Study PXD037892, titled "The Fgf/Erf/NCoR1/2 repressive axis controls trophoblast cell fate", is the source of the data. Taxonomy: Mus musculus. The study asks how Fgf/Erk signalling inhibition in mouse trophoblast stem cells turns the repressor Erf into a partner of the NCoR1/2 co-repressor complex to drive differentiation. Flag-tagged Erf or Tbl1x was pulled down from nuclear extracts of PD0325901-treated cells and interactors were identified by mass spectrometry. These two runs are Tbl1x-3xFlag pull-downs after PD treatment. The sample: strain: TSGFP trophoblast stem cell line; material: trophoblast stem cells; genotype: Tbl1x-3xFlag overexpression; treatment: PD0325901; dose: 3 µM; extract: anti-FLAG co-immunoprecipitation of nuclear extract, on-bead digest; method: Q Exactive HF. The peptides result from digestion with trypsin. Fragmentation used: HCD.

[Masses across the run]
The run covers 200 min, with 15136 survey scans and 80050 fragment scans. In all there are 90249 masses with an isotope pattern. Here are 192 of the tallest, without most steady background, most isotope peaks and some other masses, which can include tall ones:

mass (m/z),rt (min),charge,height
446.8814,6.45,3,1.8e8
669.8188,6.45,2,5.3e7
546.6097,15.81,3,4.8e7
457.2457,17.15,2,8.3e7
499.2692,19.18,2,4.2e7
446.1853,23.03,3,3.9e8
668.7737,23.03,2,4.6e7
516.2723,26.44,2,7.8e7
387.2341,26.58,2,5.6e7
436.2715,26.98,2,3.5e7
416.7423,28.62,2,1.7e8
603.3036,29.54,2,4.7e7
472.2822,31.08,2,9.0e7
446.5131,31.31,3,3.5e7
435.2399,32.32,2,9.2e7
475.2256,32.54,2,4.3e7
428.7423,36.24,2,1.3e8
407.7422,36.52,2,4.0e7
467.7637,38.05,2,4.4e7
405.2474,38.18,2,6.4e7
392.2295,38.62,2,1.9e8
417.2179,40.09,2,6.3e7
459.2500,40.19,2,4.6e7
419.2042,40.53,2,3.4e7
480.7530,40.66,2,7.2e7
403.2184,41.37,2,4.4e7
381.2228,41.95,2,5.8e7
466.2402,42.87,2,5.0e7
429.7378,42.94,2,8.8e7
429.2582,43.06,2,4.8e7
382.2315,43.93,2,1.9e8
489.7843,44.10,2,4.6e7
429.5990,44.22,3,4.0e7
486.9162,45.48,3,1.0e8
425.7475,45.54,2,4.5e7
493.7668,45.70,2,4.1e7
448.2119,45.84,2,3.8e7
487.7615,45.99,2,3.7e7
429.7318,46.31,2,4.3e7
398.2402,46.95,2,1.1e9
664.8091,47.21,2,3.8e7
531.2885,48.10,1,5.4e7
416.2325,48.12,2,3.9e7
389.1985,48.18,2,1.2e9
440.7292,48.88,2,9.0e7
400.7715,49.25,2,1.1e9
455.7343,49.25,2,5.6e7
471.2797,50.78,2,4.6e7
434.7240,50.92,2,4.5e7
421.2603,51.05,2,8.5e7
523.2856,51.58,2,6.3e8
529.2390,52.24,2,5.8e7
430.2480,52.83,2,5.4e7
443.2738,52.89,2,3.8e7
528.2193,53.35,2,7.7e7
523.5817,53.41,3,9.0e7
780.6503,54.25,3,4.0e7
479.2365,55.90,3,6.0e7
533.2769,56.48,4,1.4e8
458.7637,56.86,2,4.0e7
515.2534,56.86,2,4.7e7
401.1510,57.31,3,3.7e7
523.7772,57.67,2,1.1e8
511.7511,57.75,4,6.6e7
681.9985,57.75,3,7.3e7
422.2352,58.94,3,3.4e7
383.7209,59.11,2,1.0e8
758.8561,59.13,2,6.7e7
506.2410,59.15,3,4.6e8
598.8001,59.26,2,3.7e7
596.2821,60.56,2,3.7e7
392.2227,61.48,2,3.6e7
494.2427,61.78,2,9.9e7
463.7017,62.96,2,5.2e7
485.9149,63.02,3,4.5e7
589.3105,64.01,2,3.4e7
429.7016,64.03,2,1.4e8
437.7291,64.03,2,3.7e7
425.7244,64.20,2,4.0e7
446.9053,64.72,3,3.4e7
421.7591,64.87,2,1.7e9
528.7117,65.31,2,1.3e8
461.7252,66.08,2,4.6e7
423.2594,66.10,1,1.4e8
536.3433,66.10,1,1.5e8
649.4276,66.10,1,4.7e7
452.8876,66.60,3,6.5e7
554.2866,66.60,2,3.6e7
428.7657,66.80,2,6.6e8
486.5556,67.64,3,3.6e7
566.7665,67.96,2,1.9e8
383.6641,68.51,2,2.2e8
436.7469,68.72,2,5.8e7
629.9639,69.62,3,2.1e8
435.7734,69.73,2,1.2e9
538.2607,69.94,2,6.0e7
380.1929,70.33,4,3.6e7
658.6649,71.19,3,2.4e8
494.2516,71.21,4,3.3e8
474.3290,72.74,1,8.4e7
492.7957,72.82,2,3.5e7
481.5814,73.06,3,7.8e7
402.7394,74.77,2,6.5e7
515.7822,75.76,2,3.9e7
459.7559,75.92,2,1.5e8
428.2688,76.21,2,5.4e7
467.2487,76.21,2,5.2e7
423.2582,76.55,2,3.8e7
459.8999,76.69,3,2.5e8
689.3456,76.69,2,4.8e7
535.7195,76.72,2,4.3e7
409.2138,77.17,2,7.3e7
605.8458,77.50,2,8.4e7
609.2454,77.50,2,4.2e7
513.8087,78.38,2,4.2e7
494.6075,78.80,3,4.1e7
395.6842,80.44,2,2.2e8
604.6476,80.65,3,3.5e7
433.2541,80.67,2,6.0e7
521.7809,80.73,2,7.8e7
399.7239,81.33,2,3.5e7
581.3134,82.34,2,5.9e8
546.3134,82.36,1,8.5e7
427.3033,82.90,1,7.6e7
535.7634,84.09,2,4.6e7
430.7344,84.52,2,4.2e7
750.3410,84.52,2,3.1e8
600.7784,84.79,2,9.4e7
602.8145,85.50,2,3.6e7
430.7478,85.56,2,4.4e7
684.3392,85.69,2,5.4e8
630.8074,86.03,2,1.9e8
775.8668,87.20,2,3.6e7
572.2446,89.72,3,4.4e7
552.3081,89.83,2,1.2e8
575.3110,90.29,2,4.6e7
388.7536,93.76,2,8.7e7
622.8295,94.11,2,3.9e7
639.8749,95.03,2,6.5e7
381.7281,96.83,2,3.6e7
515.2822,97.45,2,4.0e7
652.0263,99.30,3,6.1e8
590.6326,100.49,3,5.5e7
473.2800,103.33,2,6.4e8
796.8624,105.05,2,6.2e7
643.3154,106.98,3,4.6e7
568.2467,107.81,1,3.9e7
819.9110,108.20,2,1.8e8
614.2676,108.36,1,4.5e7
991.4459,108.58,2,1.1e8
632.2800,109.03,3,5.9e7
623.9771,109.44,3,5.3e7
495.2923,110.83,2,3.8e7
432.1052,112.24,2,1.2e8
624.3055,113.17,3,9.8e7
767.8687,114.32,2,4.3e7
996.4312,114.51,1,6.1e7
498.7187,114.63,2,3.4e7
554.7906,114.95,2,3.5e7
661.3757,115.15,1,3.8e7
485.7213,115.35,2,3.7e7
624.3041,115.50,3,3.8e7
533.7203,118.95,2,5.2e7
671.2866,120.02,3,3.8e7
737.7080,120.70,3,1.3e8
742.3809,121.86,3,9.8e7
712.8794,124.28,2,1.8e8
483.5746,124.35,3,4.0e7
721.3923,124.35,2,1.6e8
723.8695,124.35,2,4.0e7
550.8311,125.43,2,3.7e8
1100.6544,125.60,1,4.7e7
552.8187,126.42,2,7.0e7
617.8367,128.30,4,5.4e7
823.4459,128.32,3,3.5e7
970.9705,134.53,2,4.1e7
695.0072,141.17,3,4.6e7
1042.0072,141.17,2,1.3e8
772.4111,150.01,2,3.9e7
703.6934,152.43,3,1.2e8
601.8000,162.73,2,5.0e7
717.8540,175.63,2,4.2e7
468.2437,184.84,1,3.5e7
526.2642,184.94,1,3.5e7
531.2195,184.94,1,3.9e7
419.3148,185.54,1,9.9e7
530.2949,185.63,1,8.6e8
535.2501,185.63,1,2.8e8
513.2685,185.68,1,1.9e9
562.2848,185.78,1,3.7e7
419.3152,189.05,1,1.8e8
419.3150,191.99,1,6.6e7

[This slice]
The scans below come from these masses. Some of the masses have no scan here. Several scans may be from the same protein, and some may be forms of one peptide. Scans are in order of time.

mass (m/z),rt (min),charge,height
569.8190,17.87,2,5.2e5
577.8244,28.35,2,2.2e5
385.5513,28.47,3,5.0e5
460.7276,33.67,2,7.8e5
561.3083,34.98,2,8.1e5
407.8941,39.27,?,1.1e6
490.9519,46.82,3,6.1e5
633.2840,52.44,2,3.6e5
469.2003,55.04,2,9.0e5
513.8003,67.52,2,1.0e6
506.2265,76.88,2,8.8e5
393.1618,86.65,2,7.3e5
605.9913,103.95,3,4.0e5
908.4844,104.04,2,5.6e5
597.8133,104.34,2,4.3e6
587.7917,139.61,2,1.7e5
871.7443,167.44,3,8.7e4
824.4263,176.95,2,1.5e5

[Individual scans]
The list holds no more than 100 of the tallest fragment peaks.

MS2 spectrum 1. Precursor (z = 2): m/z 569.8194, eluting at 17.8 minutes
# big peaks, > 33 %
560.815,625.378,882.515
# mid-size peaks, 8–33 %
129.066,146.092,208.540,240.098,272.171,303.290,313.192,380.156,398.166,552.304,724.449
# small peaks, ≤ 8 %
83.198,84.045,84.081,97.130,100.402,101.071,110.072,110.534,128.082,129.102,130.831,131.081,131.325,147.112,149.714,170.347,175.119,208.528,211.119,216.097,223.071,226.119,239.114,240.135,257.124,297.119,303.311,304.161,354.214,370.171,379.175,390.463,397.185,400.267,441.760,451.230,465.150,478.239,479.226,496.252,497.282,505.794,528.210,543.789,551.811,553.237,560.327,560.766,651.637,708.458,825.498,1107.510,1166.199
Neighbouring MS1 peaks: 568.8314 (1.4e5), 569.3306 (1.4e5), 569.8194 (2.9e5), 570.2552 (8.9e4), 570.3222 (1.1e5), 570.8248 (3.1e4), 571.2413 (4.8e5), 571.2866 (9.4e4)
Match: QQGTVPQKPR
Probability correct: 99%
From: Polymerase delta-interacting protein 3 (Poldip3, Q8BG81)
What each peak is:
Imm-Q-NH3	84.045
Imm-K-NH3	84.081
a1	101.071
y1	175.119
internal PQ	226.119
b2-H2O	239.114
b2-NH3	240.098
b2	257.124
y2	272.171
b3-NH3	297.119
y5 2+	313.192
y6-NH3 2+	354.214
b4-H2O	397.185
b4-NH3	398.166
y3	400.267
y8 2+	441.760
b5-H2O	496.252
y9-NH3 2+	497.282
y9 2+	505.794
precursor-H2O 2+	560.815
y5	625.378
y6	724.449
y7	825.498
y8	882.515

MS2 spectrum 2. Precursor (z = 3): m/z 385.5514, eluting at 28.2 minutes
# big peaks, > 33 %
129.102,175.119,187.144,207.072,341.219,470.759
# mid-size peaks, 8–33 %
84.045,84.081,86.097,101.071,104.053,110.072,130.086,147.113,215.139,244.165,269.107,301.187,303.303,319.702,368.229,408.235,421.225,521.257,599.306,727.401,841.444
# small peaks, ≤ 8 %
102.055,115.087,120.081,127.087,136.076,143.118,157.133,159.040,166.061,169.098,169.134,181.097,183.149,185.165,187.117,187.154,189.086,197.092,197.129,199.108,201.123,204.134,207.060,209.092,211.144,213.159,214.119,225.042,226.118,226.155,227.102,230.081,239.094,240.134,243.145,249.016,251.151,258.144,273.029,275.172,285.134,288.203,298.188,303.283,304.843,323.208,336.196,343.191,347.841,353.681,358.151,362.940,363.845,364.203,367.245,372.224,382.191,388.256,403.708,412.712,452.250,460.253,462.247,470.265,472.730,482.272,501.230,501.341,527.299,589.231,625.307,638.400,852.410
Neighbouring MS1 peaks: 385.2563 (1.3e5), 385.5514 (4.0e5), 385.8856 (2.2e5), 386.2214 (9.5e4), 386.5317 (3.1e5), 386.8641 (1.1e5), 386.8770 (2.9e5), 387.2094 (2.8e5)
Match: TLVNKEEPPK
Probability correct: 99%
From: Polymerase delta-interacting protein 3 (Poldip3, Q8BG81)
What each peak is:
Imm-E-H2O	84.045
Imm-K-NH3	84.081
Imm-L/I	86.097
Imm-E	102.055
y1-H2O	129.102
y1-NH3	130.086
y1	147.113
internal LV-CO	185.165
a2	187.144
b2-H2O	197.129
internal EP-CO	199.108
internal EP-H2O	209.092
internal LV	213.159
internal VN	214.119
b2	215.139
y2-H2O	226.155
internal EP	227.102
internal KE-H2O	240.134
internal NK	243.145
y2	244.165
internal KE	258.144
y3-H2O	323.208
y3	341.219
y6 2+	364.203
y7-NH3 2+	412.712
y7 2+	421.225
y4-H2O	452.250
y8-NH3 2+	462.247
y4	470.265
y8 2+	470.759
internal NKEE	501.230
y9 2+	527.299
y5	599.306
y6	727.401
y7	841.444

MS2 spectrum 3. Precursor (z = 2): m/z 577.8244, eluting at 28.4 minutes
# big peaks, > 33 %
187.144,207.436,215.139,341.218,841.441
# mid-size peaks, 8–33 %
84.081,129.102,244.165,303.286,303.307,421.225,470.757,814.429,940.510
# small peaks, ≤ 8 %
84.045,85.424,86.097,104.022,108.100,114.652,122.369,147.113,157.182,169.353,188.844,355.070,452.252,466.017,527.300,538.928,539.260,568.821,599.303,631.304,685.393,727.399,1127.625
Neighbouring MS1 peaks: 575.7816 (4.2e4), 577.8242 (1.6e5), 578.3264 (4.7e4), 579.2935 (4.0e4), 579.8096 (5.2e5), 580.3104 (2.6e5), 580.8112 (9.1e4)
Same neutral mass as scan 2, at another charge and at about the same time. Shared peaks include that scan's y2, y3, y5, y6, y7, y7 2+, y8 2+ and y9 2+.
Match: TLVNKEEPPK
Probability correct: 99%
From: Polymerase delta-interacting protein 3 (Poldip3, Q8BG81)
What each peak is:
Imm-E-H2O	84.045
Imm-K-NH3	84.081
Imm-L/I	86.097
y1-H2O	129.102
y1	147.113
a2	187.144
b2	215.139
y2	244.165
y3	341.218
y7 2+	421.225
y4-H2O	452.252
y8 2+	470.757
y9 2+	527.300
precursor-H2O 2+	568.821
y5	599.303
b6	685.393
y6	727.399
b7	814.429
y7	841.441
y8	940.510

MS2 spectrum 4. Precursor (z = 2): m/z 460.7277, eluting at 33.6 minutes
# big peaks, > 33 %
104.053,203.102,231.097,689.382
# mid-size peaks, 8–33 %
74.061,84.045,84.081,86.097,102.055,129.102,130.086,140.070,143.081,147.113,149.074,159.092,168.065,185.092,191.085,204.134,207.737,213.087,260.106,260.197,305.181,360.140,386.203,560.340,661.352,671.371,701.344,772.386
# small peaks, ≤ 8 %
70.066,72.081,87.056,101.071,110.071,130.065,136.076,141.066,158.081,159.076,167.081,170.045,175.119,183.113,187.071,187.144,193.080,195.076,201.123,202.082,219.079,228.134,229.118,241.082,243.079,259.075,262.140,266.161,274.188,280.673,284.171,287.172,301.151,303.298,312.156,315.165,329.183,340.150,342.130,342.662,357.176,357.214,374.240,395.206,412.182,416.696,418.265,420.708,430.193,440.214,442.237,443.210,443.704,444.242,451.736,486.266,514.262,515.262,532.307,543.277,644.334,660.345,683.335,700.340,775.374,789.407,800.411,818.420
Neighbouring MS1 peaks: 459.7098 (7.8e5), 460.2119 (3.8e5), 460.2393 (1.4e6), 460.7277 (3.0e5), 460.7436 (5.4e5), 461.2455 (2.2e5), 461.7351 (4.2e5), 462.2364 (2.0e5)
Match: MQENITGK
Probability correct: 99%
From: Ribosomal L1 domain-containing protein 1 (Rsl1d1, Q8BVY0)
What each peak is:
Imm-T	74.061
Imm-E-H2O	84.045
Imm-K-NH3	84.081
Imm-L/I	86.097
Imm-N	87.056
Imm-Q	101.071
Imm-E	102.055
Imm-M	104.053
y1-H2O	129.102
y1-NH3	130.086
y1	147.113
y4-NH3 2+	201.123
y2	204.134
b2-NH3	243.079
b2	260.106
y3-H2O	287.172
y3	305.181
internal NIT	329.183
internal ENI	357.176
y7-H2O 2+	386.203
y7 2+	395.206
y4	418.265
y5	532.307
y6	661.352
y7-NH3	772.386
y7	789.407

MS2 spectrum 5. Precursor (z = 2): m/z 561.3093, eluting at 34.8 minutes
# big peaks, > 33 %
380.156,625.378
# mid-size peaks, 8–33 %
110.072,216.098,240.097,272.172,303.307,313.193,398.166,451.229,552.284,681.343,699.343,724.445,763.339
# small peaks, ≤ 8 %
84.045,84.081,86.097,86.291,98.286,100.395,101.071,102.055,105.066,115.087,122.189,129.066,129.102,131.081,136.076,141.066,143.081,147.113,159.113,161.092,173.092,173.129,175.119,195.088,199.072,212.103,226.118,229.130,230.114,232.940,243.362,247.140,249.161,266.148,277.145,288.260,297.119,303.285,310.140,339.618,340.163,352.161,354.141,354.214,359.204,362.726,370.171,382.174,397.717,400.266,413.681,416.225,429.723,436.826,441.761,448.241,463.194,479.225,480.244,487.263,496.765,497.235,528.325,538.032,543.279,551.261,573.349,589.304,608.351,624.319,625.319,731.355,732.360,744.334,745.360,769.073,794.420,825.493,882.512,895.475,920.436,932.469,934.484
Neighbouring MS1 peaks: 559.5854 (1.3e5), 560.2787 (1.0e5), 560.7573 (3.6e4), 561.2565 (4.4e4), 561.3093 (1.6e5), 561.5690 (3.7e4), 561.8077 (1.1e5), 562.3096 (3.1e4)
Relative to scan 1, the neutral mass is about 17.02 Da lighter. Shared peaks include that scan's y2, y3, y5, y5 2+, y6, y7, y8 and y8 2+. Moved by the same mass: scan 1's b2 to 240.097.
Match: (-17.03)-QQGTVPQKPR
Probability correct: 99%
From: Polymerase delta-interacting protein 3 (Poldip3, Q8BG81)
What each peak is:
a1	84.045
Imm-K-NH3	84.081
Imm-Q	101.071
y1	175.119
a2	212.103
internal PQ	226.118
b2	240.097
y2	272.172
b3	297.119
y5 2+	313.193
y6-NH3 2+	354.214
y6 2+	362.726
a4	370.171
b4-H2O	380.156
b4	398.166
y3	400.266
y8 2+	441.761
b5-H2O	479.225
b5	497.235
y4	528.325
y5-NH3	608.351
y5	625.378
y6	724.445
y7	825.493
y8	882.512

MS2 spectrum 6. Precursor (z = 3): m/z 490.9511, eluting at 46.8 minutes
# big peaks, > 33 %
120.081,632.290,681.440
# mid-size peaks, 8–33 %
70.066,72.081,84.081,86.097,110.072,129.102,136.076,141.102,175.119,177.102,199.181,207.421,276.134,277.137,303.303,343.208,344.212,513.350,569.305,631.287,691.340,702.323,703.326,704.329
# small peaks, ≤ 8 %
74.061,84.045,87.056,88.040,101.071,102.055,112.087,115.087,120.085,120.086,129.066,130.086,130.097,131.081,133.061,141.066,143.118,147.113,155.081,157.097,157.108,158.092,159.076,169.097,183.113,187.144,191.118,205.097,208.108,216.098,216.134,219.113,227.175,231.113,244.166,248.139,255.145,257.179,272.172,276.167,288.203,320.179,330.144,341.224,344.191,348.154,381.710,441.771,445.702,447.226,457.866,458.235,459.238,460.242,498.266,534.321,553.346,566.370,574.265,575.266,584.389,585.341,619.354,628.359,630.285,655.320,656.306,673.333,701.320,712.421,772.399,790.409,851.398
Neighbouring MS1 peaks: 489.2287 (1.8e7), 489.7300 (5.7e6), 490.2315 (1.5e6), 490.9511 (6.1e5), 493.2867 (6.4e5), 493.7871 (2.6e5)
Match: SKQPSYVPAPLRK
Probability correct: 99%
From: LIM domain only 7 (Lmo7, E9PYF4)
What each peak is:
Imm-P	70.066
Imm-V	72.081
y1 2+	74.061
Imm-Q-NH3	84.045
Imm-K-NH3	84.081
Imm-L/I	86.097
Imm-Q	101.071
Imm-R-NH3	112.087
y1-H2O	129.102
y1-NH3	130.086
Imm-Y	136.076
y1	147.113
b2	216.134
y4 2+	257.179
internal PSY-H2O	330.144
y6 2+	341.224
b3	344.191
internal PSY	348.154
internal PSYV	447.226
y4	513.350
y5	584.389
y11-H2O 2+	619.354
y11 2+	628.359
b6-H2O	673.333
y6	681.440
b6	691.340
b7-H2O	772.399
b7	790.409

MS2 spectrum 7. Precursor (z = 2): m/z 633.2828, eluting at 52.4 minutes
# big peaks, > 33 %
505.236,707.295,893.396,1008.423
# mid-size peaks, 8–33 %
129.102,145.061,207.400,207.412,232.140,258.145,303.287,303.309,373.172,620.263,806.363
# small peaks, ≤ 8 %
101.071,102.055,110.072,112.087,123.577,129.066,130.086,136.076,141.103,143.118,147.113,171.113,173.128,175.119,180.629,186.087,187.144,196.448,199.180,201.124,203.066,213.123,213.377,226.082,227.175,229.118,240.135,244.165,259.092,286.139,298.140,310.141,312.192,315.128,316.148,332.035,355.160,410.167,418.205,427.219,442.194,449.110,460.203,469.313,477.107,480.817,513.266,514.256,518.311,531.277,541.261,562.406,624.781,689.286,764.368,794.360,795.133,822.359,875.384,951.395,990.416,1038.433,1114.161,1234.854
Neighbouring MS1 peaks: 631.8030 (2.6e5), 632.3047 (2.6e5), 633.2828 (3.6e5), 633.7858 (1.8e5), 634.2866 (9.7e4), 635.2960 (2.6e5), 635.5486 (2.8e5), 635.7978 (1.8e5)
Match: SGLDSVSDSGEGR
Probability correct: 99%
From: LIM domain only 7 (Lmo7, E9PYF4)
What each peak is:
Imm-E	102.055
Imm-R-NH3	112.087
internal GL-CO	143.118
b2	145.061
internal GL	171.113
y1	175.119
internal LD-CO	201.124
internal DS	203.066
internal LD	229.118
y2	232.140
b3-H2O	240.135
b3	258.145
internal GLD	286.139
internal LDS-H2O	298.140
internal LDS	316.148
b4-H2O	355.160
b4	373.172
y4	418.205
b5-H2O	442.194
b5	460.203
y5	505.236
b6-H2O	541.261
y6	620.263
y7-H2O	689.286
y7	707.295
y8	806.363
y9-H2O	875.384
y9	893.396
y10-H2O	990.416
y10	1008.423

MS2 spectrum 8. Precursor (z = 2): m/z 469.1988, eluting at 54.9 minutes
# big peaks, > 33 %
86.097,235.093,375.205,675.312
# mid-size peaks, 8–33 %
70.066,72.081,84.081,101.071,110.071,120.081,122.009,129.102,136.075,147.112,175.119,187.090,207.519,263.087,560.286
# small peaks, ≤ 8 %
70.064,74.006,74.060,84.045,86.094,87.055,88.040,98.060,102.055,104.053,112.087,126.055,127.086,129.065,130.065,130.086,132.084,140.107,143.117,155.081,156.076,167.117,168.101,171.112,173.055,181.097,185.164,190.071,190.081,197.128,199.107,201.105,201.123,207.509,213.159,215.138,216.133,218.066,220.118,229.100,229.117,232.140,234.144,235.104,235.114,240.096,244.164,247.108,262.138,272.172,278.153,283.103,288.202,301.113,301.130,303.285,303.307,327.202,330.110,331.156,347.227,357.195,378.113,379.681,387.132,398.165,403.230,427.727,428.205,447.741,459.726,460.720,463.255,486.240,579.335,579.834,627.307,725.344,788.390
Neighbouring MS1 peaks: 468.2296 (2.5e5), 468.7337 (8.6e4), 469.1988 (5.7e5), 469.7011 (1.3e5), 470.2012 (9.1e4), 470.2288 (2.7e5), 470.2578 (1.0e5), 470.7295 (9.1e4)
Match: C(+45.99)LDGQPMK
Probability correct: 99%
From: Polymerase delta-interacting protein 3 (Poldip3, Q8BG81)
What each peak is:
Imm-P	70.066
Imm-Q-NH3	84.045
Imm-K-NH3	84.081
Imm-L/I	86.097
Imm-D	88.040
Imm-Q	101.071
Imm-M	104.053
a1	122.009
y1-H2O	129.102
y1-NH3	130.086
y1	147.112
internal DG	173.055
internal PM-CO	201.105
internal LD-CO	201.123
internal PM	229.100
internal LD	229.117
a2	235.093
b2	263.087
y2	278.153
internal DGQ	301.113
y3-H2O	357.195
y3	375.205
b3	378.113
internal DGQP	398.165
y4-NH3	486.240
y5	560.286
y6	675.312
y7	788.390

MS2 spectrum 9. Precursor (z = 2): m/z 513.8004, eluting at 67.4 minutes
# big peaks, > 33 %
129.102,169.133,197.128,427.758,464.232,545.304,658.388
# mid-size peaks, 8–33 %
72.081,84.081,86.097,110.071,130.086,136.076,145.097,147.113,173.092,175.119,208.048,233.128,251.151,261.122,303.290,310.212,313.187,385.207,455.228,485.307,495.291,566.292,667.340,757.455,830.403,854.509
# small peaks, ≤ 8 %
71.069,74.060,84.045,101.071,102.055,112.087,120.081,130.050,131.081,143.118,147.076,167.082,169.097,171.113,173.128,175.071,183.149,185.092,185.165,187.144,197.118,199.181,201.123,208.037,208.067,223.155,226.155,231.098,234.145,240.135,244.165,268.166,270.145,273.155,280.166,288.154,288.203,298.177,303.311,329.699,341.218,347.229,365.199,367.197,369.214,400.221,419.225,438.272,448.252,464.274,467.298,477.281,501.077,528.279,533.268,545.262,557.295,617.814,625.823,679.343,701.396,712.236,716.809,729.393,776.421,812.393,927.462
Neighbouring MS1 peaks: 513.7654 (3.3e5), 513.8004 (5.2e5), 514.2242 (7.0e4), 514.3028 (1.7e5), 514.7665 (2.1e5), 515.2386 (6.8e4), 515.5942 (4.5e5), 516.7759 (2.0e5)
Match: TAPVLPSSVR
Probability correct: 99%
From: Polymerase delta-interacting protein 3 (Poldip3, Q8BG81)
What each peak is:
Imm-V	72.081
a1	74.060
Imm-L/I	86.097
Imm-R-NH3	112.087
a2	145.097
b2	173.092
y1	175.119
internal APV	268.166
b3	270.145
y5 2+	273.155
internal LPS-H2O	280.166
internal LPS	298.177
internal PVL	310.212
y6 2+	329.699
a4	341.218
b4	369.214
internal LPSS	385.207
y8 2+	427.758
y4	448.252
y5-NH3	528.279
y5	545.304
y6	658.388
y7	757.455
y8	854.509

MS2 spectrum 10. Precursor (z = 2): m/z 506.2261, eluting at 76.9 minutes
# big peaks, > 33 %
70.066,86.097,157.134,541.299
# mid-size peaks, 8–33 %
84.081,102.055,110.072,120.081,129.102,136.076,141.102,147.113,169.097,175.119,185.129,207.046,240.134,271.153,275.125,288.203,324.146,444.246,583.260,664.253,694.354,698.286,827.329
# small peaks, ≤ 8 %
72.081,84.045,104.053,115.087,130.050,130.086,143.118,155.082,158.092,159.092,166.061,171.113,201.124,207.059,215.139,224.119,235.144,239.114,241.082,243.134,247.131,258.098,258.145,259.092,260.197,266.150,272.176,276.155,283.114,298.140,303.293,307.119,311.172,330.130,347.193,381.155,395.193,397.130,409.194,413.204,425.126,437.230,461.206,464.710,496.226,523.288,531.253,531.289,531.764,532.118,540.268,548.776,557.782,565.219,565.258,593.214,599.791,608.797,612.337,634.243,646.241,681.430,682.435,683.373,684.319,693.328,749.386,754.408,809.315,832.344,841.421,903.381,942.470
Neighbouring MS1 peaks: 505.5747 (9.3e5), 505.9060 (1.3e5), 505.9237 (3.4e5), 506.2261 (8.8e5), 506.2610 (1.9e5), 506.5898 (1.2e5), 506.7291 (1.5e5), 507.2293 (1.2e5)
Match: ALEDSSC(+45.99)LK
Probability correct: 99%
From: LIM domain only 7 (Lmo7, E9PYF4)
What each peak is:
Imm-E-H2O	84.045
Imm-K-NH3	84.081
Imm-L/I	86.097
Imm-E	102.055
y1-H2O	129.102
y1-NH3	130.086
y1	147.113
a2	157.134
b2	185.129
y2	260.197
y3	409.194
y4	496.226
y5	583.260
y6	698.286
y7-H2O	809.315
y7	827.329

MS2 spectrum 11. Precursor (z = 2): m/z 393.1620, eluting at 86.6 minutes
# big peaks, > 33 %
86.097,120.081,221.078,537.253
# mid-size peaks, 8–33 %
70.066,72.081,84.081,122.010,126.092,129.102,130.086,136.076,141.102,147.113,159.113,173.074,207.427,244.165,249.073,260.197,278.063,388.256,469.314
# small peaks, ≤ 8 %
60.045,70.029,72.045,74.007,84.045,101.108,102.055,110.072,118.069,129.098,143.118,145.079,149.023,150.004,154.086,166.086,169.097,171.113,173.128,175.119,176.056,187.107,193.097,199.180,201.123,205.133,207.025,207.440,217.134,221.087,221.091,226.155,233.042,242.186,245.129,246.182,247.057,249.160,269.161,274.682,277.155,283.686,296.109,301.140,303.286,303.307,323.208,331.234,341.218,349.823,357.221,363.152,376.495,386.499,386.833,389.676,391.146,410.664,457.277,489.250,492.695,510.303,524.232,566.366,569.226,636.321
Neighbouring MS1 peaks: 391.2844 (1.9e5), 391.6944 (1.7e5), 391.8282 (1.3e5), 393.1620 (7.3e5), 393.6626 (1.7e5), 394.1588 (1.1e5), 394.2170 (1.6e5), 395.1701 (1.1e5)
Match: C(+45.99)VC(+45.99)GALK
Probability correct: 99%
From: Polymerase delta-interacting protein 3 (Poldip3, Q8BG81)
What each peak is:
Imm-V	72.081
Imm-K-NH3	84.081
Imm-L/I	86.097
Imm-K	101.108
a1	122.010
y1-H2O	129.102
y1-NH3	130.086
y1	147.113
internal C(+45.99)G	207.025
a2	221.078
y2-H2O	242.186
b2	249.073
y2	260.197
internal C(+45.99)GA	278.063
y3	331.234
y4	388.256
internal C(+45.99)GAL	391.146
y5	537.253
y6	636.321

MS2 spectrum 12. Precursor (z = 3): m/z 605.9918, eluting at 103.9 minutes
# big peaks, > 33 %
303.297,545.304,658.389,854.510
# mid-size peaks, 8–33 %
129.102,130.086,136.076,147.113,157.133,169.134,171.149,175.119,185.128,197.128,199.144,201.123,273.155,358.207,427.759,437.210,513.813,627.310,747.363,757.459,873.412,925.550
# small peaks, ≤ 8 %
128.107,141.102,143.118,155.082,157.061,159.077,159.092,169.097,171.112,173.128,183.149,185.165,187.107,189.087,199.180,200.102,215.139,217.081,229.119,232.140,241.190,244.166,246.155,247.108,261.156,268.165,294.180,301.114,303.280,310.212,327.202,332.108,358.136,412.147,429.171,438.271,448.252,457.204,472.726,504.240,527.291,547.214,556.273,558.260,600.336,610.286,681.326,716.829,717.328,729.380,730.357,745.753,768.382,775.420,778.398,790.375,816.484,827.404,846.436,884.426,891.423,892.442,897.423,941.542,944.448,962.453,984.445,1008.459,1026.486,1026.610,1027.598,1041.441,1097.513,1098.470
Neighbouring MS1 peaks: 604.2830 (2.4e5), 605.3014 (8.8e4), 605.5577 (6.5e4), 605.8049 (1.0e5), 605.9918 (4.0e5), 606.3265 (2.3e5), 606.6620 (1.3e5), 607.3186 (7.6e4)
Compared with scan 9, the neutral mass is about 789.37 Da heavier. Recurring here: scan 9's y1, y4, y5, y5 2+, y6, y7, y8 and y8 2+. Moved by the same mass: scan 9's b2 to 962.453 (b9 here).
Match: VVQNDAYTAPVLPSSVR
Probability correct: 99%
From: Polymerase delta-interacting protein 3 (Poldip3, Q8BG81)
What each peak is:
Imm-Y	136.076
internal AP-CO	141.102
internal AP	169.097
internal PV-CO	169.134
a2	171.149
y1	175.119
internal SV	187.107
internal PV	197.128
b2	199.144
internal APV	268.165
y5 2+	273.155
internal NDA	301.114
internal PVL	310.212
b3	327.202
internal QND	358.136
y8 2+	427.759
internal QNDA	429.171
y4	448.252
internal VQND	457.204
y5-H2O	527.291
y5	545.304
b5	556.273
b6-NH3	610.286
b6	627.310
y6	658.389
y7	757.459
b7	790.375
y8	854.510
b8-H2O	873.412
b8	891.423
y9	925.550
b9-H2O	944.448
b9	962.453

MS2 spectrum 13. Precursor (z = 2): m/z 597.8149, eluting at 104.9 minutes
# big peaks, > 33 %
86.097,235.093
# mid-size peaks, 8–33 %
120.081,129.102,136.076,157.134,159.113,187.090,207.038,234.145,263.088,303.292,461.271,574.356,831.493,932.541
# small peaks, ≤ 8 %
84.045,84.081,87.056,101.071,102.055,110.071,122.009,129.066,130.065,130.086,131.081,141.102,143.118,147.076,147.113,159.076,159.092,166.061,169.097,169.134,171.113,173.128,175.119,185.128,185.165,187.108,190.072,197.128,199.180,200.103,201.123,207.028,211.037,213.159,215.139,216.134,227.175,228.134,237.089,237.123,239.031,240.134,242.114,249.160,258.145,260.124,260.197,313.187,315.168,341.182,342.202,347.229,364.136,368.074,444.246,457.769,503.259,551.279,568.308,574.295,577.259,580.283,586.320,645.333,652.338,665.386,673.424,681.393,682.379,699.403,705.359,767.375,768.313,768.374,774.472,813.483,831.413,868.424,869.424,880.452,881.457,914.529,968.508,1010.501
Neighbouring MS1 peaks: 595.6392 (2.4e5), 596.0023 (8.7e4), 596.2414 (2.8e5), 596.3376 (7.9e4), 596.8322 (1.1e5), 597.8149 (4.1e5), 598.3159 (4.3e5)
Match: C(+45.99)ITGTVLNISK
Probability correct: 99%
From: Ribosomal L1 domain-containing protein 1 (Rsl1d1, Q8BVY0)
What each peak is:
Imm-K-NH3	84.081
Imm-L/I	86.097
Imm-N	87.056
a1	122.009
y1-H2O	129.102
y1-NH3	130.086
internal TG-CO	131.081
y1	147.113
internal TG	159.076
internal TV-CO	173.128
internal VL-CO	185.165
internal IT-H2O	197.128
internal TV	201.123
internal VL	213.159
internal IT	215.139
y2-H2O	216.134
internal LN	228.134
y2	234.145
a2	235.093
internal GTV-H2O	240.134
internal TGT-H2O	242.114
internal GTV	258.145
internal TGT	260.124
b2	263.088
internal NIS	315.168
y3	347.229
b3	364.136
y4-NH3	444.246
y9-H2O 2+	457.769
y4	461.271
y5	574.356
y6	673.424
y7	774.472
y8-H2O	813.483
y8	831.493
y9-H2O	914.529
y9	932.541

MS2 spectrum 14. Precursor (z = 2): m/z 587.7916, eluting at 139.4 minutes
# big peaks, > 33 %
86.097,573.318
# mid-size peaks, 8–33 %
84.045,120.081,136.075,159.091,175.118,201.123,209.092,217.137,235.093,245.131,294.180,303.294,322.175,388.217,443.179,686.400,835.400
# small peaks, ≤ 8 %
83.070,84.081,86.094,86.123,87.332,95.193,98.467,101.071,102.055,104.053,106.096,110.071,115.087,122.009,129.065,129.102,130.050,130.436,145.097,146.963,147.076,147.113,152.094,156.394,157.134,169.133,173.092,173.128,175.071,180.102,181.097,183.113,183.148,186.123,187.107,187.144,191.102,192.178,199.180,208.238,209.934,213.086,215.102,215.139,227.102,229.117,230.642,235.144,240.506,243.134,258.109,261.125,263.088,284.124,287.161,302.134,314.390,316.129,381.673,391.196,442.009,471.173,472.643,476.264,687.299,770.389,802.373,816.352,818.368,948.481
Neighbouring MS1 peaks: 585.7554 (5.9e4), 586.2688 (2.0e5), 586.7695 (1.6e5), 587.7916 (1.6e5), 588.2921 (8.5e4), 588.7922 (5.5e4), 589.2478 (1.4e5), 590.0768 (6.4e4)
Match: EPIC(+45.99)LPGIMR
Probability correct: 99%
From: LIM domain only 7 (Lmo7, E9PYF4)
What each peak is:
Imm-E-H2O	84.045
Imm-L/I	86.097
a1	102.055
Imm-M	104.053
y1	175.118
b2-H2O	209.092
internal IM-CO	217.137
b2	227.102
internal IC(+45.99)-CO	235.093
internal IM	245.131
internal IC(+45.99)	263.088
y5 2+	287.161
b3-H2O	322.175
b4-H2O	471.173
y4	476.264
y5	573.318
y6	686.400
y7-NH3	818.368
y7	835.400
y8	948.481

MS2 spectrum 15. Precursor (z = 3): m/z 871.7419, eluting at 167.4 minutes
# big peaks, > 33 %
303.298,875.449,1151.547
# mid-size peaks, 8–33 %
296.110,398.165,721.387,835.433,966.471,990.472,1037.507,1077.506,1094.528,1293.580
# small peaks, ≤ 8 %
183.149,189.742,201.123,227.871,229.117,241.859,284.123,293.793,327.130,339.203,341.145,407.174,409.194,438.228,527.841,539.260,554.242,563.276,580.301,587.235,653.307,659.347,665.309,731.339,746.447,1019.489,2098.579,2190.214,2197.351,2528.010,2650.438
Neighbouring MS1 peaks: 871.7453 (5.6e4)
Match: DIIEHLNMAGGPADTSDPLQQIC(+45.99)K as its M+1 isotope
Probability correct: 99%
From: Nuclear pore glycoprotein p62 (Nup62, Q63850)
What each peak is:
a2	201.123
b2	229.117
internal PAD	284.123
y2	296.110
internal PLQ	339.203
internal GPAD	341.145
y3	409.194
y7 2+	438.228
y9 2+	539.260
internal PADTSD	587.235
y5	665.309
b6	721.387
y13 2+	731.339
b7	835.433
y7	875.449
b8	966.471
y8	990.472
b9-H2O	1019.489
b9	1037.507
y9	1077.506
b10	1094.528
b11	1151.547
y11	1293.580

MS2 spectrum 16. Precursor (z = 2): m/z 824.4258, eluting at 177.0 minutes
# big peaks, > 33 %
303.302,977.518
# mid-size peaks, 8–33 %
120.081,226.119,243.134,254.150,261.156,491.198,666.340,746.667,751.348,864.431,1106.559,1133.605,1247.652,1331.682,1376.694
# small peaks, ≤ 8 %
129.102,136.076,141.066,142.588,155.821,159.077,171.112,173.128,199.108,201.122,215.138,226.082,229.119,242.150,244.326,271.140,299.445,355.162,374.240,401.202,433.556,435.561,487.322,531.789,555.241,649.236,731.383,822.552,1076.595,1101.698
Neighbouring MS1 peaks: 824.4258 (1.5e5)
Match: ASLENGVLLC(+45.99)DLINK
Probability correct: 99%
From: LIM domain only 7 (Lmo7, E9PYF4)
What each peak is:
y1-H2O	129.102
b2-H2O	141.066
b2	159.077
internal SL-CO	173.128
internal SL	201.122
internal LE-CO	215.138
internal DL	229.119
internal LE	243.134
b3-H2O	254.150
y2	261.156
internal NGV	271.140
y3	374.240
b4	401.202
y4	487.322
internal LLC(+45.99)D	491.198
b6-NH3	555.241
y6	751.348
y7	864.431
y8	977.518
y9	1076.595
y10	1133.605
y11	1247.652
y12	1376.694

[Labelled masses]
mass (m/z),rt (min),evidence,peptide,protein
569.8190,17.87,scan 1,QQGTVPQKPR,Poldip3
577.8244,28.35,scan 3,TLVNKEEPPK,Poldip3
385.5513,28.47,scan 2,TLVNKEEPPK,Poldip3
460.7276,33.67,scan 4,MQENITGK,Rsl1d1
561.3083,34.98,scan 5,(-17.03)-QQGTVPQKPR,Poldip3
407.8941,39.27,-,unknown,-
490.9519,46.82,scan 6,SKQPSYVPAPLRK,Lmo7
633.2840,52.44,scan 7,SGLDSVSDSGEGR,Lmo7
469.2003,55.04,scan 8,C(+45.99)LDGQPMK,Poldip3
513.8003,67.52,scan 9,TAPVLPSSVR,Poldip3
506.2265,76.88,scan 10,ALEDSSC(+45.99)LK,Lmo7
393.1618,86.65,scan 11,C(+45.99)VC(+45.99)GALK,Poldip3
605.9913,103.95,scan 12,VVQNDAYTAPVLPSSVR,Poldip3
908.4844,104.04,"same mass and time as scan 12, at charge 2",VVQNDAYTAPVLPSSVR,Poldip3
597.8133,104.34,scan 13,C(+45.99)ITGTVLNISK,Rsl1d1
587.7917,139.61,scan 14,EPIC(+45.99)LPGIMR,Lmo7
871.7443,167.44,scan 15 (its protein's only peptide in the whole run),DIIEHLNMAGGPADTSDPLQQIC(+45.99)K as its M+1 isotope,Nup62 (rests on one peptide)
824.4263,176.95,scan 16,ASLENGVLLC(+45.99)DLINK,Lmo7

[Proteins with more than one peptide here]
- Scans 1, 2, 3, 5, 8, 9, 11 and 12: 6 peptides of Polymerase delta-interacting protein 3 (Poldip3, Q8BG81). These scans cover residues 103-112, 230-246, 256-265, 301-307 and 338-345 of its 420 residues.
- Scans 4 and 13: 2 peptides of Ribosomal L1 domain-containing protein 1 (Rsl1d1, Q8BVY0). These scans cover residues 196-206 and 368-375 of its 452 residues.
- Scans 6, 7, 10, 14 and 16: 5 peptides of LIM domain only 7 (Lmo7, E9PYF4). These scans cover residues 37-51, 155-163, 266-278, 1006-1018 and 1520-1529 of its 1699 residues.